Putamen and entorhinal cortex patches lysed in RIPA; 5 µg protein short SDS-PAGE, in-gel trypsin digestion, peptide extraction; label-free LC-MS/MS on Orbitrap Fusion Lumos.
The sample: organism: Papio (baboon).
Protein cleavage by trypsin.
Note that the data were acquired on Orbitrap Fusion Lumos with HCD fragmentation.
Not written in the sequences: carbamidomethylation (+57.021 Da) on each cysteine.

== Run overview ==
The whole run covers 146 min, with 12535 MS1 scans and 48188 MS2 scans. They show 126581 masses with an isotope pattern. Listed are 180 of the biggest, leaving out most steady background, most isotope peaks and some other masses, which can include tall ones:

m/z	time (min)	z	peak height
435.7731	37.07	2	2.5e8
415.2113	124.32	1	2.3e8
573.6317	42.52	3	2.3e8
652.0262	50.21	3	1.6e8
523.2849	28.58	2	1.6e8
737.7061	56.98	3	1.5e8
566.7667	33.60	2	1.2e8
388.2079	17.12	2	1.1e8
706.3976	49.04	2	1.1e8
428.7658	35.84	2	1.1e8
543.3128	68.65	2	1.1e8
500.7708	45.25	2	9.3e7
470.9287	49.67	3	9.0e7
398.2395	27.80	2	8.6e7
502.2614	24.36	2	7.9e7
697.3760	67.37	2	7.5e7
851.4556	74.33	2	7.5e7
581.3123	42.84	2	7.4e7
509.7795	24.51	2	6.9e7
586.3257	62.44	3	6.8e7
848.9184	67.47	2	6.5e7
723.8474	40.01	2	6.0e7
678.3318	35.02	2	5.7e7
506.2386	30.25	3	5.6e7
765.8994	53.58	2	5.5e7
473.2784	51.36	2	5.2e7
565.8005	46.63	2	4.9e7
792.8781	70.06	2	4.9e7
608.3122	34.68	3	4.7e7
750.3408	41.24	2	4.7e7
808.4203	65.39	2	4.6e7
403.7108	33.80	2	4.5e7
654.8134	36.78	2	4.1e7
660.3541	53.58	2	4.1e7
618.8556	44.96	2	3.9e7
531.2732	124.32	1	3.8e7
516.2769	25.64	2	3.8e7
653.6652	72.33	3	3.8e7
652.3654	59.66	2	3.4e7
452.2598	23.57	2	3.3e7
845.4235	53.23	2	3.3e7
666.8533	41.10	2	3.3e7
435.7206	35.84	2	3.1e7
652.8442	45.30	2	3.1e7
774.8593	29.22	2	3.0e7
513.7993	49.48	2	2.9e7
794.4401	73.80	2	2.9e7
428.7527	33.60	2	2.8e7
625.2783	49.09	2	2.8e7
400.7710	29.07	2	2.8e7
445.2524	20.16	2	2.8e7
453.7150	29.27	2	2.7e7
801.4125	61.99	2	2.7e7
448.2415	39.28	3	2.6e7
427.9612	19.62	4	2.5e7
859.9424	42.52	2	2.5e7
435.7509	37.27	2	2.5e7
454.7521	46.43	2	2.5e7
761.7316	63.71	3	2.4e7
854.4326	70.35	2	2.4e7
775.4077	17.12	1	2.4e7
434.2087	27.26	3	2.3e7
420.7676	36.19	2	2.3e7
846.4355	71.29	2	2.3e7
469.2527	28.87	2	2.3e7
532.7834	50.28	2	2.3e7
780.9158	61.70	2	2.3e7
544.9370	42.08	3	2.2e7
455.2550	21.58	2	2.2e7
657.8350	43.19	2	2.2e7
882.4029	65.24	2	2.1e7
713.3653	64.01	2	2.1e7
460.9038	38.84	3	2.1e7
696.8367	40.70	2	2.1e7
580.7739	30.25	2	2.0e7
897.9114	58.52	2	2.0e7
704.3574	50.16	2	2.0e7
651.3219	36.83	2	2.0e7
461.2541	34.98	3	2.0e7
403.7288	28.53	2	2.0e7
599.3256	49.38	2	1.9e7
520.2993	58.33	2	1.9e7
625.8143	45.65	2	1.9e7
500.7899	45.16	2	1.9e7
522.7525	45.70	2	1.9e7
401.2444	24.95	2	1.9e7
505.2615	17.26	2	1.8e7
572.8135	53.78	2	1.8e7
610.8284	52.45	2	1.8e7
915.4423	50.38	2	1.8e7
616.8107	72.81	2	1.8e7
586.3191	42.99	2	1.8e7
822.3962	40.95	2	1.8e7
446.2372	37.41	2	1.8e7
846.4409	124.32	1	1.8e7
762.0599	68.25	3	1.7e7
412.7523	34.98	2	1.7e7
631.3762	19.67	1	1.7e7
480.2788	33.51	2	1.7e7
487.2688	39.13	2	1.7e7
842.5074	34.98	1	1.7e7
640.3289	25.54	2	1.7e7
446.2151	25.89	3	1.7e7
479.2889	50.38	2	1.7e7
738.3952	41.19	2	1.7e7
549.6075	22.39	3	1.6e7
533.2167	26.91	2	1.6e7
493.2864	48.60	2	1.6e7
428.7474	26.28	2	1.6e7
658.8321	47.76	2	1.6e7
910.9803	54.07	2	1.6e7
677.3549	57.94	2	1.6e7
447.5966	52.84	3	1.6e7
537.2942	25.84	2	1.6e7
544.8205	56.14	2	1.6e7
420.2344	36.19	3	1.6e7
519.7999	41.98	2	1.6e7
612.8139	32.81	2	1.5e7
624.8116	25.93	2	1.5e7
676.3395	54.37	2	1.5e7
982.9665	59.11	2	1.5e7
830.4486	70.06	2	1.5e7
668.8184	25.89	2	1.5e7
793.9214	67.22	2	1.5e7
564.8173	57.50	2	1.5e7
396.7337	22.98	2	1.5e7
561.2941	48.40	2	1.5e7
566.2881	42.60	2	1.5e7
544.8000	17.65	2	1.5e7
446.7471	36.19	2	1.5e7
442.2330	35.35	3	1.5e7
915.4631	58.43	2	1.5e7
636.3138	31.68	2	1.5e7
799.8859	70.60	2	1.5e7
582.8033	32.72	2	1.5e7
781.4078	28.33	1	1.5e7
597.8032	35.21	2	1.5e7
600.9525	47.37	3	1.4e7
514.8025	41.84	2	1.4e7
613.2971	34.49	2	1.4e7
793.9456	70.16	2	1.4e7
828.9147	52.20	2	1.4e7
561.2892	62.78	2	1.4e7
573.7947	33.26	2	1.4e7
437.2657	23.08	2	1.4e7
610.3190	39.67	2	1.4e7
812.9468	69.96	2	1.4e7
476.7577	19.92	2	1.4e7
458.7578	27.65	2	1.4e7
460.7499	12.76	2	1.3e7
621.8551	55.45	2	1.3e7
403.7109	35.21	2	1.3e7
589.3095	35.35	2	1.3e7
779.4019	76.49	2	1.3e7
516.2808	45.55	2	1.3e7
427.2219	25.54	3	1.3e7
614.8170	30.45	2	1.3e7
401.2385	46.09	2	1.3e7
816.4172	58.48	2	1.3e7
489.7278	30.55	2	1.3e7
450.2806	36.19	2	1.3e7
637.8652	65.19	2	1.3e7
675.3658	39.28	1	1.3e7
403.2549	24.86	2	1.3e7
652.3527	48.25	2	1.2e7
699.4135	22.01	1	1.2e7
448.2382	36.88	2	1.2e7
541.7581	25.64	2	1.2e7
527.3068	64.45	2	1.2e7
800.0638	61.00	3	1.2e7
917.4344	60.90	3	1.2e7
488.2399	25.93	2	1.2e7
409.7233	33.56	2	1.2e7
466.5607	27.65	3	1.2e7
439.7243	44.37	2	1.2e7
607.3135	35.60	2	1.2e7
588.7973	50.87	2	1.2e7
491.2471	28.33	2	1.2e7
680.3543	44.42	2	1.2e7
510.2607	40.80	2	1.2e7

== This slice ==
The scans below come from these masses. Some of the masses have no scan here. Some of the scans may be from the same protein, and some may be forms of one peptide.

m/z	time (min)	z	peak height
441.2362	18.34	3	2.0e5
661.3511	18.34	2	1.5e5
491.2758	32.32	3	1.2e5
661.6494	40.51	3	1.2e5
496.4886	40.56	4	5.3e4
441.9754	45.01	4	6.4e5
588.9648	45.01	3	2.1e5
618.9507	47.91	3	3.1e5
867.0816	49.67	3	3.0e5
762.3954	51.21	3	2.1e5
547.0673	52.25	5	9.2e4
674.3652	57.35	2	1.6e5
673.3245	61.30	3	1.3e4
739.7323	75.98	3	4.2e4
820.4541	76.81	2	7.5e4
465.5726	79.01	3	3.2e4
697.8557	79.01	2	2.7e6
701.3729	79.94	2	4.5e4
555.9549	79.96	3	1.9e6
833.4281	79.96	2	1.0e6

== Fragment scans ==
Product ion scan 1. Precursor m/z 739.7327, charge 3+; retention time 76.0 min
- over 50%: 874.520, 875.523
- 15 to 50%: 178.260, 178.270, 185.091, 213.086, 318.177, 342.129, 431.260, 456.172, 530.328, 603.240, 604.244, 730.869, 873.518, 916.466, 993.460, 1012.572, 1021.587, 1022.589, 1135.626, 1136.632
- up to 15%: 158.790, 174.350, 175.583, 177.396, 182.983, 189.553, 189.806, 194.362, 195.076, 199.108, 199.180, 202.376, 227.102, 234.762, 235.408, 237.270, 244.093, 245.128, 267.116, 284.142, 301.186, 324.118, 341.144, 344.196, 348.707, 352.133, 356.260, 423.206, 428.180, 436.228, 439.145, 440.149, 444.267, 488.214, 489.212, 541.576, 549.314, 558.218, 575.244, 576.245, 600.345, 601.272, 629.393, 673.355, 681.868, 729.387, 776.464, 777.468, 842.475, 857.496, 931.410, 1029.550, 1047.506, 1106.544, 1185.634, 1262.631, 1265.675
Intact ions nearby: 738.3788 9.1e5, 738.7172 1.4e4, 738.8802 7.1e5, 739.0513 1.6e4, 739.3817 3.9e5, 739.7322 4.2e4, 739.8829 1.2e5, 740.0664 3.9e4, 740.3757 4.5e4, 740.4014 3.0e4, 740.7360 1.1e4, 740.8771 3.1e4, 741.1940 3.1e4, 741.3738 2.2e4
Top candidate: HAAGVLAEEDLVGLLEPINTR [fairly confident]
From: Putative hydroxypyruvate isomerase (HYI, A0A096N0K9, Papio anubis)
Assigned peaks: 993.460 b10 | 1012.572 y9 | 729.387 y6 | 600.345 y5 | 842.475 y7 | 1106.544 b11 | 1262.631 b13 | 549.314 b6 | 436.228 b5
Probable co-eluting peptide: DPENFPFVVLGNK, charge 2, m/z 738.38; its peaks: 213.086 b2 | 318.177 y3 | 342.129 b3 | 431.260 y4 | 456.172 b4 | 530.328 y5 | 603.240 b5 | 629.393 y6 | 776.464 y7 | 873.518 y8

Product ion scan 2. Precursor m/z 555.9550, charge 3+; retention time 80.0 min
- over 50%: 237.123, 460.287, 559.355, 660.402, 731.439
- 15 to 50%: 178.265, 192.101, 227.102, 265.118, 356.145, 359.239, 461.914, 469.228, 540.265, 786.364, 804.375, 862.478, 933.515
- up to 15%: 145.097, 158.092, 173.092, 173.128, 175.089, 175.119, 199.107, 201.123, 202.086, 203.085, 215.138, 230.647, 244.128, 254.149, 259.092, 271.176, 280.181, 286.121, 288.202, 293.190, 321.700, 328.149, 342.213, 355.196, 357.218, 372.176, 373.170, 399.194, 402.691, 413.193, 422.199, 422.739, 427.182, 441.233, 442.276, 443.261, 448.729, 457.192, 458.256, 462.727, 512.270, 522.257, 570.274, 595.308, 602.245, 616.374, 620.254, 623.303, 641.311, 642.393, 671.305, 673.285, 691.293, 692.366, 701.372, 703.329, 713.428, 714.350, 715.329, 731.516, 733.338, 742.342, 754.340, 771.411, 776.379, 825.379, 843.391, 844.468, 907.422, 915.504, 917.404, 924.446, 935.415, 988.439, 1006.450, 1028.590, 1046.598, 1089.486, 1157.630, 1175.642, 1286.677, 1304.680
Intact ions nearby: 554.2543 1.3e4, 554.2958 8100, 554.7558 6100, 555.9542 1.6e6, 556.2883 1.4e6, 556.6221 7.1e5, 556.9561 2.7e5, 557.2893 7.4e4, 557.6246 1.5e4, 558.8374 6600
Top candidate: YTPEEIAMATVTALR [confident]
From: Fructose-bisphosphate aldolase (ALDOC, A0A096P398, Papio anubis)
Assigned peaks: 460.287 y4 | 660.402 y6 | 731.439 y7 | 559.355 y5 | 237.123 a2 | 356.145 PEE internal | 862.478 y8 | 265.118 b2 | 359.239 y3 | 540.265 PEEIA internal | 804.375 b7 | 469.228 PEEI internal | 933.515 y9 | 227.102 PE internal | 786.364 b7-18 | 915.504 y9-18 | 175.119 y1 | 671.305 PEEIAM internal | 713.428 y7-18 | 173.128 TV-28 internal | 733.338 b6 | 844.468 y8-18 | 935.415 b8 | 199.107 TP internal | 1175.642 y11 | 620.254 b5 | 692.366 y13-18(2+) | 701.372 y13(2+) | 715.329 b6-18 | 1046.598 y10 | 271.176 y2-17 | 201.123 TV internal | 288.202 y2 | 917.404 b8-18 | 175.089 AM-28 internal | 321.700 y6-18(2+) | 173.092 AT internal | 1028.590 y10-18 | 1006.450 b9 | 602.245 b5-18 | 203.085 AM internal | 357.218 y7-18(2+) | 422.739 y8-18(2+) | 280.181 y5(2+) | 1089.486 b10-18 | 1157.630 y11-18 | 776.379 a7 | 328.149 TPE internal | 458.256 y9-18(2+) | 1304.680 y12 | 443.261 y4-17 | 642.393 y6-18 | 372.176 EEI internal | 457.192 TPEE internal | 259.092 EE internal | 442.276 y4-18 | 145.097 AT-28 internal | 988.439 b9-18 | 342.213 y3-17 | 158.092 y1-17 | 230.647 y4(2+) | 1286.677 y12-18 | 907.422 a8

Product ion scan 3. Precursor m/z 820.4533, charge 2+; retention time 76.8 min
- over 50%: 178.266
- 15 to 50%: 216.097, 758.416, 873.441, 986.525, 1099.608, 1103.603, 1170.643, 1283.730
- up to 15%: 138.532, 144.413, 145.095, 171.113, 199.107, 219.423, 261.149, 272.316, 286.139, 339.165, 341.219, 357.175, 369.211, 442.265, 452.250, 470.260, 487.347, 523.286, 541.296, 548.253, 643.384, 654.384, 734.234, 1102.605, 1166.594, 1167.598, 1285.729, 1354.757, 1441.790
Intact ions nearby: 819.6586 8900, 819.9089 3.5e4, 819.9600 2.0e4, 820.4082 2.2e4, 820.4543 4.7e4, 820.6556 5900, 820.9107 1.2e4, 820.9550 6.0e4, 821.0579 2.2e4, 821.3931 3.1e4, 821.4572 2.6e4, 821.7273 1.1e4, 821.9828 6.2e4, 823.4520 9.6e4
Top candidate: TPSALAILDN[Deamidated]ANVLAR [fairly confident]; alternatively TPSALAILDNAN[Deamidated]VLAR [doubtful]
From: Fructose-bisphosphate aldolase (ALDOC, A0A096P398, Papio anubis)
Assigned peaks under the best match: 986.525 y9 | 1170.643 y11 | 1099.608 y10 | 873.441 y8 | 1283.730 y12 | 758.416 y7 | 541.296 b6 | 357.175 b4 | 523.286 b6-18 | 442.265 a5 | 643.384 y6 | 452.250 b5-18 | 171.113 a2 | 339.165 b4-18 | 1441.790 y14 | 654.384 b7 | 470.260 b5 | 199.107 b2 | 1354.757 y13 | 286.139 b3 | 369.211 PSAL internal

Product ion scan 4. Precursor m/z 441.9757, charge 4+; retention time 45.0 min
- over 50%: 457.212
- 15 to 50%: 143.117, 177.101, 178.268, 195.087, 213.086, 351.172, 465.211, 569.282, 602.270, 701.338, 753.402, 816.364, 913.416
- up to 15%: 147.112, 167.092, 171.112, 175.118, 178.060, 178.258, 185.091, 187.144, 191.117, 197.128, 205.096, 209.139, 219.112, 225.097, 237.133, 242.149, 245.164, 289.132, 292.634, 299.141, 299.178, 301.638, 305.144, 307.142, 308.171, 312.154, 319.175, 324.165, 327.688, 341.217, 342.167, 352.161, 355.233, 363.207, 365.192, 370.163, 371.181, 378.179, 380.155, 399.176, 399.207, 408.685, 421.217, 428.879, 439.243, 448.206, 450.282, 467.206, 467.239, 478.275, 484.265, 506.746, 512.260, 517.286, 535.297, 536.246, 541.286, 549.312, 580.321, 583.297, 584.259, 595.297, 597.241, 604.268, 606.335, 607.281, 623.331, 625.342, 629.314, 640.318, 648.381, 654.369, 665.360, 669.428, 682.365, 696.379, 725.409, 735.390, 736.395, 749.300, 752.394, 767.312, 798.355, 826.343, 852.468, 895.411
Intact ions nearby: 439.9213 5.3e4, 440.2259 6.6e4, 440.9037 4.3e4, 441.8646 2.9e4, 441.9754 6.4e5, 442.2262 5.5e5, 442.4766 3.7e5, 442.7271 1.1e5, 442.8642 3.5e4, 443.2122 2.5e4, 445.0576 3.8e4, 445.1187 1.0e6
Top candidate: GFGHIGIAVPDVHSACK [confident]
From: Lactoylglutathione lyase (GLO1, A0A096NHX0, Papio anubis)
Assigned peaks: 457.212 y8(2+) | 913.416 y8 | 177.101 a2 | 753.402 b8 | 465.211 y4 | 213.086 PD internal | 195.087 GH internal | 602.270 y5 | 569.282 b6 | 701.338 y6 | 143.117 IG-28 internal | 816.364 y7 | 351.172 y6(2+) | 682.365 b7 | 307.142 y2 | 448.206 y8-18(2+) | 308.171 GHI internal | 301.638 y5(2+) | 242.149 GIA internal | 512.260 b5 | 725.409 a8 | 506.746 y9(2+) | 378.179 y3 | 654.369 a7 | 312.154 VPD internal | 399.176 b4 | 167.092 GH-28 internal | 185.091 PD-28 internal | 237.133 VH internal | 408.685 y7(2+) | 171.112 IG internal | 305.144 y8(3+) | 147.112 y1 | 484.265 a5 | 607.281 PDVHSA internal | 365.192 GHIG internal | 371.181 a4 | 541.286 a6 | 584.259 y5-18 | 341.217 GIAV internal | 735.390 b8-18 | 536.246 PDVHS internal | 197.128 VP internal | 355.233 IGIA internal | 852.468 b9 | 342.167 y6-18(2+) | 225.097 HS internal | 209.139 VH-28 internal | 289.132 y2-18 | 895.411 y8-18 | 292.634 y5-18(2+) | 798.355 y7-18 | 324.165 VHS internal | 352.161 DVH internal | 205.096 b2 | 752.394 y14(2+)

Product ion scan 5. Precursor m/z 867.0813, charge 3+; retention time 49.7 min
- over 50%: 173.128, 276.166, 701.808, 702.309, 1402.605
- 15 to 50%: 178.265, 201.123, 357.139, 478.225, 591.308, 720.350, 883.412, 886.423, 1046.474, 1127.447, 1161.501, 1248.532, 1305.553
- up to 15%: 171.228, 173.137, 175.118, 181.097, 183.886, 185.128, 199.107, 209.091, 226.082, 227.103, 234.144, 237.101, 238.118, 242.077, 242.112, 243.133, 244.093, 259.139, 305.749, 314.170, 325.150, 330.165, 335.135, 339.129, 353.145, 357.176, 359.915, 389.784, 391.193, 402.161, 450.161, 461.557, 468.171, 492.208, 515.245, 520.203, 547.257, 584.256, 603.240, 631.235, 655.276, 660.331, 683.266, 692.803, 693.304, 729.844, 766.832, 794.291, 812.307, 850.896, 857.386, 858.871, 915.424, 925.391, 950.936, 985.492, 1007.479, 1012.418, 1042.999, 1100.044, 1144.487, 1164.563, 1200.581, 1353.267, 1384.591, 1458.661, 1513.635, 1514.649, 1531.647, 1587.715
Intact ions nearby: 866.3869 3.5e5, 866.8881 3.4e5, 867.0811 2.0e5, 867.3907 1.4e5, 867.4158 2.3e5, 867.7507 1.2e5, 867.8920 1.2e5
Top candidate: ASNELALAELEEEEGKPEGPANSSK [fairly confident]
From: Ras-related protein Rab-15 (RAB15, A0A2I3LSL5, Papio anubis)
Assigned peaks: 886.423 y9 | 1007.479 y19(2+) | 1042.999 y20(2+) | 950.936 y18(2+) | 1458.661 y14 | 402.161 b4 | 915.424 y17(2+) | 1200.581 y12 | 515.245 b5 | 660.331 y7 | 850.896 y16(2+) | 1587.715 y15 | 234.144 y2 | 729.844 y14(2+)
Probable co-eluting peptide: SIEPGSDYYELSDTR, charge 2, m/z 866.39; its peaks: 175.118 y1 | 201.123 b2 | 276.166 y2 | 330.165 b3 | 391.193 y3 | 478.225 y4 | 591.308 y5 | 720.350 y6 | 883.412 y7 | 1012.418 b9 | 1046.474 y8 | 1161.501 y9 | 1248.532 y10 | 1305.553 y11 | 1402.605 y12 | 1531.647 y13

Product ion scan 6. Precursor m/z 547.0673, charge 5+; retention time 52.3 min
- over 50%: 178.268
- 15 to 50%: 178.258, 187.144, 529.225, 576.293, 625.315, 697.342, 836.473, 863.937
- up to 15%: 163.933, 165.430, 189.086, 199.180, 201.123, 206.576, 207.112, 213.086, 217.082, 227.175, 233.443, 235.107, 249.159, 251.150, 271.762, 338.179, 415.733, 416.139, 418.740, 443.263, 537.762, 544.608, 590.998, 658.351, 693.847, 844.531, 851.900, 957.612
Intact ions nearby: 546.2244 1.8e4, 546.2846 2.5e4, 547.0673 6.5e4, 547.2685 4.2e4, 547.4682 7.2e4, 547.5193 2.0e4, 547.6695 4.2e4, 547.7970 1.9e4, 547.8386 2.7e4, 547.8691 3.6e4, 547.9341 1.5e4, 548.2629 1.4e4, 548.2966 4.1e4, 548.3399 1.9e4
Top candidate: ANDDLLSEFPDKFGSCVPHTTRPK [fairly confident]
From: Disks large homolog 4 (DLG4, A0A096P2M8, Papio anubis)
Assigned peaks: 576.293 y15(3+) | 697.342 y18(3+) | 836.473 y7 | 625.315 y16(3+) | 529.225 b5 | 863.937 y15(2+) | 418.740 y7(2+) | 416.139 b4 | 693.847 y12(2+)

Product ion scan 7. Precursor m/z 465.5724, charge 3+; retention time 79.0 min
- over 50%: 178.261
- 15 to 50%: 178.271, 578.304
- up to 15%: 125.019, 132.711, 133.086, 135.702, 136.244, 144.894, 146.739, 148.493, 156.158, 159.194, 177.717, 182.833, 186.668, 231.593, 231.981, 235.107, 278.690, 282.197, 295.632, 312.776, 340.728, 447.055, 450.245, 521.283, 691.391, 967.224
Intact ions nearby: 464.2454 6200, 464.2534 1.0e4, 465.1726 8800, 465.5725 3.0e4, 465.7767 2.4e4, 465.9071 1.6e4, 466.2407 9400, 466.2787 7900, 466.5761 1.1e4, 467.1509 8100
Top candidate: DFSPSGILGAFQR [fairly confident]
From: ATP synthase F(0) complex subunit f, mitochondrial (A0A2I3LL07, Papio anubis)
Assigned peaks: 578.304 y5 | 235.107 a2 | 521.283 y4 | 450.245 y3 | 691.391 y6

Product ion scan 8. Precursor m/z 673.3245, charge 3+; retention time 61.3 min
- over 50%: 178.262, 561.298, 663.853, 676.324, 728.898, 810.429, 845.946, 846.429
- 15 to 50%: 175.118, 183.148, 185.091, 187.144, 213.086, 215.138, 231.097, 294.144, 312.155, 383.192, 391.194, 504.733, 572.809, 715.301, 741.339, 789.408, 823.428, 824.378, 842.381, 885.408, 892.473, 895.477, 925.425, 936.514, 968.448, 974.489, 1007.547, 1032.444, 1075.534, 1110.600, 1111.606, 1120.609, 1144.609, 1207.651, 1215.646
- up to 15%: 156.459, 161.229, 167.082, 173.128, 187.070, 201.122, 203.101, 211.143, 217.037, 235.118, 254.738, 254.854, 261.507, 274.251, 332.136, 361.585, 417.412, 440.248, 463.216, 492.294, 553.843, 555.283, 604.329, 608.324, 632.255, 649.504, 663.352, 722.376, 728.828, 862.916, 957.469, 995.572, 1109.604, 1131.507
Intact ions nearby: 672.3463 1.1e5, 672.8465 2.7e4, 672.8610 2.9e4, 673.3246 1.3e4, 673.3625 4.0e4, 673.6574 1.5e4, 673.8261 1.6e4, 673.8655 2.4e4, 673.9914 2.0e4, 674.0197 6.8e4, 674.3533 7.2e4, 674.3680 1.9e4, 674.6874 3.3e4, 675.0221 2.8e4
Top candidate: PLAGTDGETTTQGLDGLSER [confident]
From: Fructose-bisphosphate aldolase (ALDOC, A0A096P398, Papio anubis)
Assigned peaks: 846.429 y8 | 676.324 y6 | 561.298 y5 | 824.378 b9-18 | 175.118 y1 | 974.489 y9 | 183.148 a2 | 1075.534 y10 | 842.381 b9 | 741.339 b8 | 925.425 b10-18 | 789.408 y7 | 391.194 y3 | 957.469 y9-17 | 440.248 b5 | 211.143 b2

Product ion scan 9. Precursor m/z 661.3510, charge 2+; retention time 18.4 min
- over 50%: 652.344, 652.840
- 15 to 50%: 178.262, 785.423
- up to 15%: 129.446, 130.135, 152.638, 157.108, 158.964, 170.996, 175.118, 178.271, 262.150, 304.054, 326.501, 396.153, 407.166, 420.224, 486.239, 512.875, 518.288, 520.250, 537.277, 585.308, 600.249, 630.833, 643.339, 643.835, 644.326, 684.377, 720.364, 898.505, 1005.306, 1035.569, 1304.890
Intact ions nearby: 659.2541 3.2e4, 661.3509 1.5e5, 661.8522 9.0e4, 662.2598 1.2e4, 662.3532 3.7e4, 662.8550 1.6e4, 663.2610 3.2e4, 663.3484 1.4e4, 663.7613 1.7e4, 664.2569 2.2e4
Top candidate: QGTHITVVSHSR [confident]
From: Pyruvate dehydrogenase E1 component subunit beta (PDHB, A0A2I3MKY6, Papio anubis)
Assigned peaks: 652.840 precursor-17(2+) | 652.344 precursor-18(2+) | 785.423 y7 | 898.505 y8 | 407.166 b4-17 | 585.308 y5 | 684.377 y6 | 175.118 y1 | 486.239 y4 | 537.277 b5 | 520.250 b5-17 | 720.364 b7-17 | 518.288 y9(2+) | 1035.569 y9 | 262.150 y2 | 157.108 y1-18

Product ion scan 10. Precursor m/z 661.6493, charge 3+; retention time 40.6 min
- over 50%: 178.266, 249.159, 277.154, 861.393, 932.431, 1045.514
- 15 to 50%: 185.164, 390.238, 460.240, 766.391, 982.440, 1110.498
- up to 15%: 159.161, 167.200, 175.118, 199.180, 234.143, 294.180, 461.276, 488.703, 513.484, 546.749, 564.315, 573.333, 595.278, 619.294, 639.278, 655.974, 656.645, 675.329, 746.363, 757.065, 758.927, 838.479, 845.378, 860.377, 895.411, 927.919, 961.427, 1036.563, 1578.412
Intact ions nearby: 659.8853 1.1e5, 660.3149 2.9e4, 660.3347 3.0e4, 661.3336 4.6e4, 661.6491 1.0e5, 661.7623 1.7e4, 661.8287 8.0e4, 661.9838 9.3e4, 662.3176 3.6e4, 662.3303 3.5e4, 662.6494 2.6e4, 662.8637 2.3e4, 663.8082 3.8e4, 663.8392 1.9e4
Top candidate: KMDQDKDDQITLEEFK [fairly confident]
From: Hippocalcin-like protein 4 (HPCAL4, A0A096N6T1, Papio anubis)
Assigned peaks: 277.154 y2-17 | 766.391 y6 | 655.974 precursor-17(3+) | 488.703 b8(2+) | 294.180 y2 | 746.363 b6 | 845.378 b14(2+) | 927.919 y15(2+) | 619.294 y10(2+)

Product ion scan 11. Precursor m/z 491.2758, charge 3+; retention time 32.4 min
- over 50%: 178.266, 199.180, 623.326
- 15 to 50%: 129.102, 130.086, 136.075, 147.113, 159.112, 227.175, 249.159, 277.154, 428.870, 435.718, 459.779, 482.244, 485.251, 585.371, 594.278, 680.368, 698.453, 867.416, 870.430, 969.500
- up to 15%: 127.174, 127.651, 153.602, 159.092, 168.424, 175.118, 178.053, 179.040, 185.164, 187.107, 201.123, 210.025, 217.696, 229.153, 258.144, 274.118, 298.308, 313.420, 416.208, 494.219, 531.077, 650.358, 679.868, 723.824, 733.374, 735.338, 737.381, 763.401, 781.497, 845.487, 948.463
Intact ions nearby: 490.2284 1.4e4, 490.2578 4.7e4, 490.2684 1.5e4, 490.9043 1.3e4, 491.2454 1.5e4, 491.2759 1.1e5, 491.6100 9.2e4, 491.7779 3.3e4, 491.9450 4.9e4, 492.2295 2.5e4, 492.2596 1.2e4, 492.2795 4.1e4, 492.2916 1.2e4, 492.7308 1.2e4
Top candidate: IIYIVHDEVKDK [confident]
From: Proteasome subunit alpha type (PSMA3, A0A2I3LV86, Papio anubis)
Assigned peaks: 623.326 y10(2+) | 199.180 a2 | 129.102 y1-18 | 870.430 y7 | 969.500 y8 | 147.113 y1 | 136.075 Y immonium | 485.251 y8(2+) | 680.368 y11(2+) isotope | 227.175 b2 | 130.086 y1-17 | 435.718 y7(2+) | 733.374 y6 | 679.868 y11(2+) | 187.107 y3-17(2+)

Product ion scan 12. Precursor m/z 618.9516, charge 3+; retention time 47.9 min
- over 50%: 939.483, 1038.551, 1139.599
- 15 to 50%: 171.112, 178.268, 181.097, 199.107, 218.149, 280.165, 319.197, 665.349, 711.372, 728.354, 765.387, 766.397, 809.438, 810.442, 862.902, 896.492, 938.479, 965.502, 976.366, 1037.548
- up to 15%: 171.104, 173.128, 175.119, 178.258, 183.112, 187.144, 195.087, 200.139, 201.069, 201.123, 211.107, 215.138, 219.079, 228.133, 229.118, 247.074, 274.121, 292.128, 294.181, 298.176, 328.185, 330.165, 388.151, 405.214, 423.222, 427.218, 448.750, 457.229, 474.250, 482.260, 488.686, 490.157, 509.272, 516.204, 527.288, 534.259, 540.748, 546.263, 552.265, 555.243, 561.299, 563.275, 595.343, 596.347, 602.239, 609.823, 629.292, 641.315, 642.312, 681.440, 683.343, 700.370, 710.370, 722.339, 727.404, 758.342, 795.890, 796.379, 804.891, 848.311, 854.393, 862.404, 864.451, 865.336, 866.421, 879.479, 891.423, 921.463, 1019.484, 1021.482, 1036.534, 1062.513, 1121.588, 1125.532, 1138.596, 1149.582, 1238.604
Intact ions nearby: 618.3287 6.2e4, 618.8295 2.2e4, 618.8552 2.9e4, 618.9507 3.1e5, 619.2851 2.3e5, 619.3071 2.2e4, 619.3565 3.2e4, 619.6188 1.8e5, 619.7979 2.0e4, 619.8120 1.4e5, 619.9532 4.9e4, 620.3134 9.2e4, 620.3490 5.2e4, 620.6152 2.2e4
Top candidate: MDQDKDDQITLEEFK [confident]
From: Hippocalcin-like protein 4 (HPCAL4, A0A096N6T1, Papio anubis)
Assigned peaks: 766.397 y6 | 976.366 b8 | 862.902 y14(2+) isotope | 665.349 y5 | 862.404 y14(2+) | 294.181 y2 | 552.265 y4 | 879.479 y7 | 796.379 y13-17(2+) | 247.074 b2 | 423.222 y3 | 848.311 b7 | 795.890 y13-18(2+) | 683.343 y11(2+) | 488.686 b8(2+) | 490.157 b4 | 804.891 y13(2+) | 219.079 a2 | 405.214 y3-18 | 534.259 y4-18

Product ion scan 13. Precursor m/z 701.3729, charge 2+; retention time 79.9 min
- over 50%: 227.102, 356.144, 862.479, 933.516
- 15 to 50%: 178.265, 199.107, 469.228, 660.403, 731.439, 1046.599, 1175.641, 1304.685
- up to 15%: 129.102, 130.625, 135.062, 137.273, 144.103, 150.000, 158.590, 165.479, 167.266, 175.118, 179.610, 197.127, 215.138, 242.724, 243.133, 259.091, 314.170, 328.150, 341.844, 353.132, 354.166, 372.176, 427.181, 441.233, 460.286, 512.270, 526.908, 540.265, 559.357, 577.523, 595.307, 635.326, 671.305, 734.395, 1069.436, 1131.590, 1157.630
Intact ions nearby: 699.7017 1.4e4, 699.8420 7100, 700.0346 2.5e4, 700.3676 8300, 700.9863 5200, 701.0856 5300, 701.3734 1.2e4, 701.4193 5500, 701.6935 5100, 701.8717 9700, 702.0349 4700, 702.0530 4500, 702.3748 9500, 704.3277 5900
Against scan 2, this peptide measures about 264.11 Da lighter. The two peak together, so the shorter may have broken off the longer in the ion source. Recurring here: that scan's y5, y6, y7, y8, y9, y10, y11 and y12. Moved by the same mass: that scan's b5 to 356.144 (b3 here), b6 to 469.228 (b4 here), b7 to 540.265 (b5 here), b8 to 671.305 (b6 here).
Top candidate: PEEIAMATVTALR [confident]
From: Fructose-bisphosphate aldolase (ALDOC, A0A096P398, Papio anubis)
Assigned peaks: 933.516 y9 | 356.144 b3 | 862.479 y8 | 227.102 b2 | 1175.641 y11 | 731.439 y7 | 1046.599 y10 | 199.107 a2 | 660.403 y6 | 1304.685 y12 | 469.228 b4 | 540.265 b5 | 441.233 a4 | 512.270 a5 | 175.118 y1 | 460.286 y4 | 259.091 EE internal | 559.357 y5 | 215.138 EI-28 internal | 1157.630 y11-18 | 372.176 EEI internal | 328.150 a3 | 354.166 EEI-18 internal | 243.133 EI internal | 314.170 EIA internal | 671.305 b6

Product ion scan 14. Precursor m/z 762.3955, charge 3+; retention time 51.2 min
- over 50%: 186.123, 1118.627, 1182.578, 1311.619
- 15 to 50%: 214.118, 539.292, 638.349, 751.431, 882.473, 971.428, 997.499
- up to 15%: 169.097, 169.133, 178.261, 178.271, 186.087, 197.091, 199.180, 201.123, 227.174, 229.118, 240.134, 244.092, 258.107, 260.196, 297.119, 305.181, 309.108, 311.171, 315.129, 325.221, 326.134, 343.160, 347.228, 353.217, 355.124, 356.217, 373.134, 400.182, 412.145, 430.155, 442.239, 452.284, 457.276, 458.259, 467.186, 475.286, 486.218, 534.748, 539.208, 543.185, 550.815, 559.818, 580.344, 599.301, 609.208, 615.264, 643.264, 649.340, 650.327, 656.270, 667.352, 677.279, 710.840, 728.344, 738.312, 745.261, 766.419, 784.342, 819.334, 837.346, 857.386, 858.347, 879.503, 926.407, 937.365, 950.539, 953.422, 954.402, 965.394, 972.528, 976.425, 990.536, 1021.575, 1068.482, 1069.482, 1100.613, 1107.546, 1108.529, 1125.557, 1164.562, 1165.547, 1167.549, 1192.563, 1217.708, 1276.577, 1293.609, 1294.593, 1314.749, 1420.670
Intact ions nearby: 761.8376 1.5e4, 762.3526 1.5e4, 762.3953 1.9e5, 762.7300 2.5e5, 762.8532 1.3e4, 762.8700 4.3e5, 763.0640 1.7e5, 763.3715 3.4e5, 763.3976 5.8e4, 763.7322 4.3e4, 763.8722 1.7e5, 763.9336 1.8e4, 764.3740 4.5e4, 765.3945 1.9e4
Top candidate: ILEDQEENPVPAALVQPHTGK [confident]
From: 6-phosphogluconolactonase (PGLS, A0A0A0MVM5, Papio anubis)
Assigned peaks: 1118.627 y11 | 186.123 y2-18 | 971.428 b8 | 539.292 y5 | 559.818 y11(2+) | 199.180 a2 | 954.402 b8-17 | 950.539 y9 | 766.419 y7 | 728.344 b6 | 857.386 b7 | 1167.549 b10 | 879.503 y8 | 240.134 PAA internal | 227.174 b2 | 650.327 y6-17 | 1021.575 y10 | 486.218 LEDQ internal | 667.352 y6 | 580.344 PAALVQ internal | 353.217 PAAL internal | 599.301 b5 | 1100.613 y11-18 | 373.134 EDQ internal | 305.181 y3 | 649.340 y6-18 | 953.422 b8-18 | 442.239 y4 | 1314.749 y13 | 1069.482 b9 isotope | 452.284 PAALV internal | 356.217 b3 | 311.171 NPV internal | 1068.482 b9 | 550.815 y11-18(2+) | 1217.708 y12 | 355.124 EDQ-18 internal
Probable co-eluting peptide: NVEGQDMLYQSLK, charge 2, m/z 762.87; its peaks: 214.118 b2 | 260.196 y2 | 343.160 b3 | 347.228 y3 | 400.182 b4 | 475.286 y4 | 638.349 y5 | 643.264 b6 | 751.431 y6 | 882.473 y7 | 997.499 y8 | 1125.557 y9 | 1182.578 y10 | 1311.619 y11

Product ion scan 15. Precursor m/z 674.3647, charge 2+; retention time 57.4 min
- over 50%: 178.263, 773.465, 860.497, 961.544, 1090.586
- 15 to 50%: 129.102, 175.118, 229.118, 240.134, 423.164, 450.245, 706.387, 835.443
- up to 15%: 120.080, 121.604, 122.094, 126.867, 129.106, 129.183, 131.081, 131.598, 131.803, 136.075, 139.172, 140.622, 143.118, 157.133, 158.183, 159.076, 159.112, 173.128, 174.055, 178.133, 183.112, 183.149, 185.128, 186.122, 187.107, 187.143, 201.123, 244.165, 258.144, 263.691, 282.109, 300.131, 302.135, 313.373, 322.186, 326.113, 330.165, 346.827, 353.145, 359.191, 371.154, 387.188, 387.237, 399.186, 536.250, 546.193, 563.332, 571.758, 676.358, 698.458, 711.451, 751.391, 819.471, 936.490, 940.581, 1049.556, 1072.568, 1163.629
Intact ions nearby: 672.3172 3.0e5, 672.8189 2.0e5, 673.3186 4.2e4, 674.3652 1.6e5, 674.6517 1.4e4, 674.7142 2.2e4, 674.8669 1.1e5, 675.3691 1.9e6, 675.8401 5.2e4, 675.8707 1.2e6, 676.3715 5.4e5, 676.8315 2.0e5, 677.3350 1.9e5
Top candidate: ASVETSPLLQFR [confident]
From: Diphosphomevalonate decarboxylase (MVD, A0A8I5NYD8, Papio anubis)
Assigned peaks: 773.465 y6 | 961.544 y8 | 860.497 y7 | 1090.586 y9 | 240.134 b3-18 | 229.118 VE internal | 175.118 y1 | 450.245 y3 | 201.123 VE-28 internal | 1072.568 y9-18 | 120.080 F immonium | 159.076 b2 | 330.165 VET internal | 322.186 y2 | 258.144 b3 | 563.332 y4 | 159.112 SV-28 internal | 387.237 y6(2+) | 387.188 b4 | 359.191 a4 | 187.107 SV internal | 131.081 a2

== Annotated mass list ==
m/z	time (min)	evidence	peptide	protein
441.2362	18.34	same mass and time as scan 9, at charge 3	QGTHITVVSHSR	PDHB
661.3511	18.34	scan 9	QGTHITVVSHSR	PDHB
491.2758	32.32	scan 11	IIYIVHDEVKDK	PSMA3
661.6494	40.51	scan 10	KMDQDKDDQITLEEFK	HPCAL4
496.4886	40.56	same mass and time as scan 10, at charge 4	KMDQDKDDQITLEEFK	HPCAL4
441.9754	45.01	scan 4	GFGHIGIAVPDVHSACK	GLO1
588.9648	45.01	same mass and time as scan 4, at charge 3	GFGHIGIAVPDVHSACK	GLO1
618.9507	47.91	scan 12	MDQDKDDQITLEEFK	HPCAL4
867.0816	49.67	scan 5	ASNELALAELEEEEGKPEGPANSSK	RAB15
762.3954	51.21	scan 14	ILEDQEENPVPAALVQPHTGK	PGLS
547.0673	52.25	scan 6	ANDDLLSEFPDKFGSCVPHTTRPK	DLG4
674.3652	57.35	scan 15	ASVETSPLLQFR	MVD
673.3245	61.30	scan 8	PLAGTDGETTTQGLDGLSER	ALDOC
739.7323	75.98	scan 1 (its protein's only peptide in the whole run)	HAAGVLAEEDLVGLLEPINTR	HYI (rests on one peptide)
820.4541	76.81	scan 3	TPSALAILDN[Deamidated]ANVLAR (site uncertain)	ALDOC
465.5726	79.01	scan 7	DFSPSGILGAFQR	ATP synthase F(0) complex subunit f, mitochondrial (A0A2I3LL07)
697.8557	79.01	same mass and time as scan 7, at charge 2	DFSPSGILGAFQR	ATP synthase F(0) complex subunit f, mitochondrial (A0A2I3LL07)
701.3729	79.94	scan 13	PEEIAMATVTALR	ALDOC
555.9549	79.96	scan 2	YTPEEIAMATVTALR	ALDOC
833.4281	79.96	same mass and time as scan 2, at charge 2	YTPEEIAMATVTALR	ALDOC

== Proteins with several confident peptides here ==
- Scans 2, 3, 8 and 13: 4 peptides of Fructose-bisphosphate aldolase (ALDOC, A0A096P398, Papio anubis). These scans cover residues 115-134, 158-173 and 244-258 of its 364 residues.
- Scans 10 and 12: 2 peptides of Hippocalcin-like protein 4 (HPCAL4, A0A096N6T1, Papio anubis). These scans cover residues 157-172 of its 191 residues.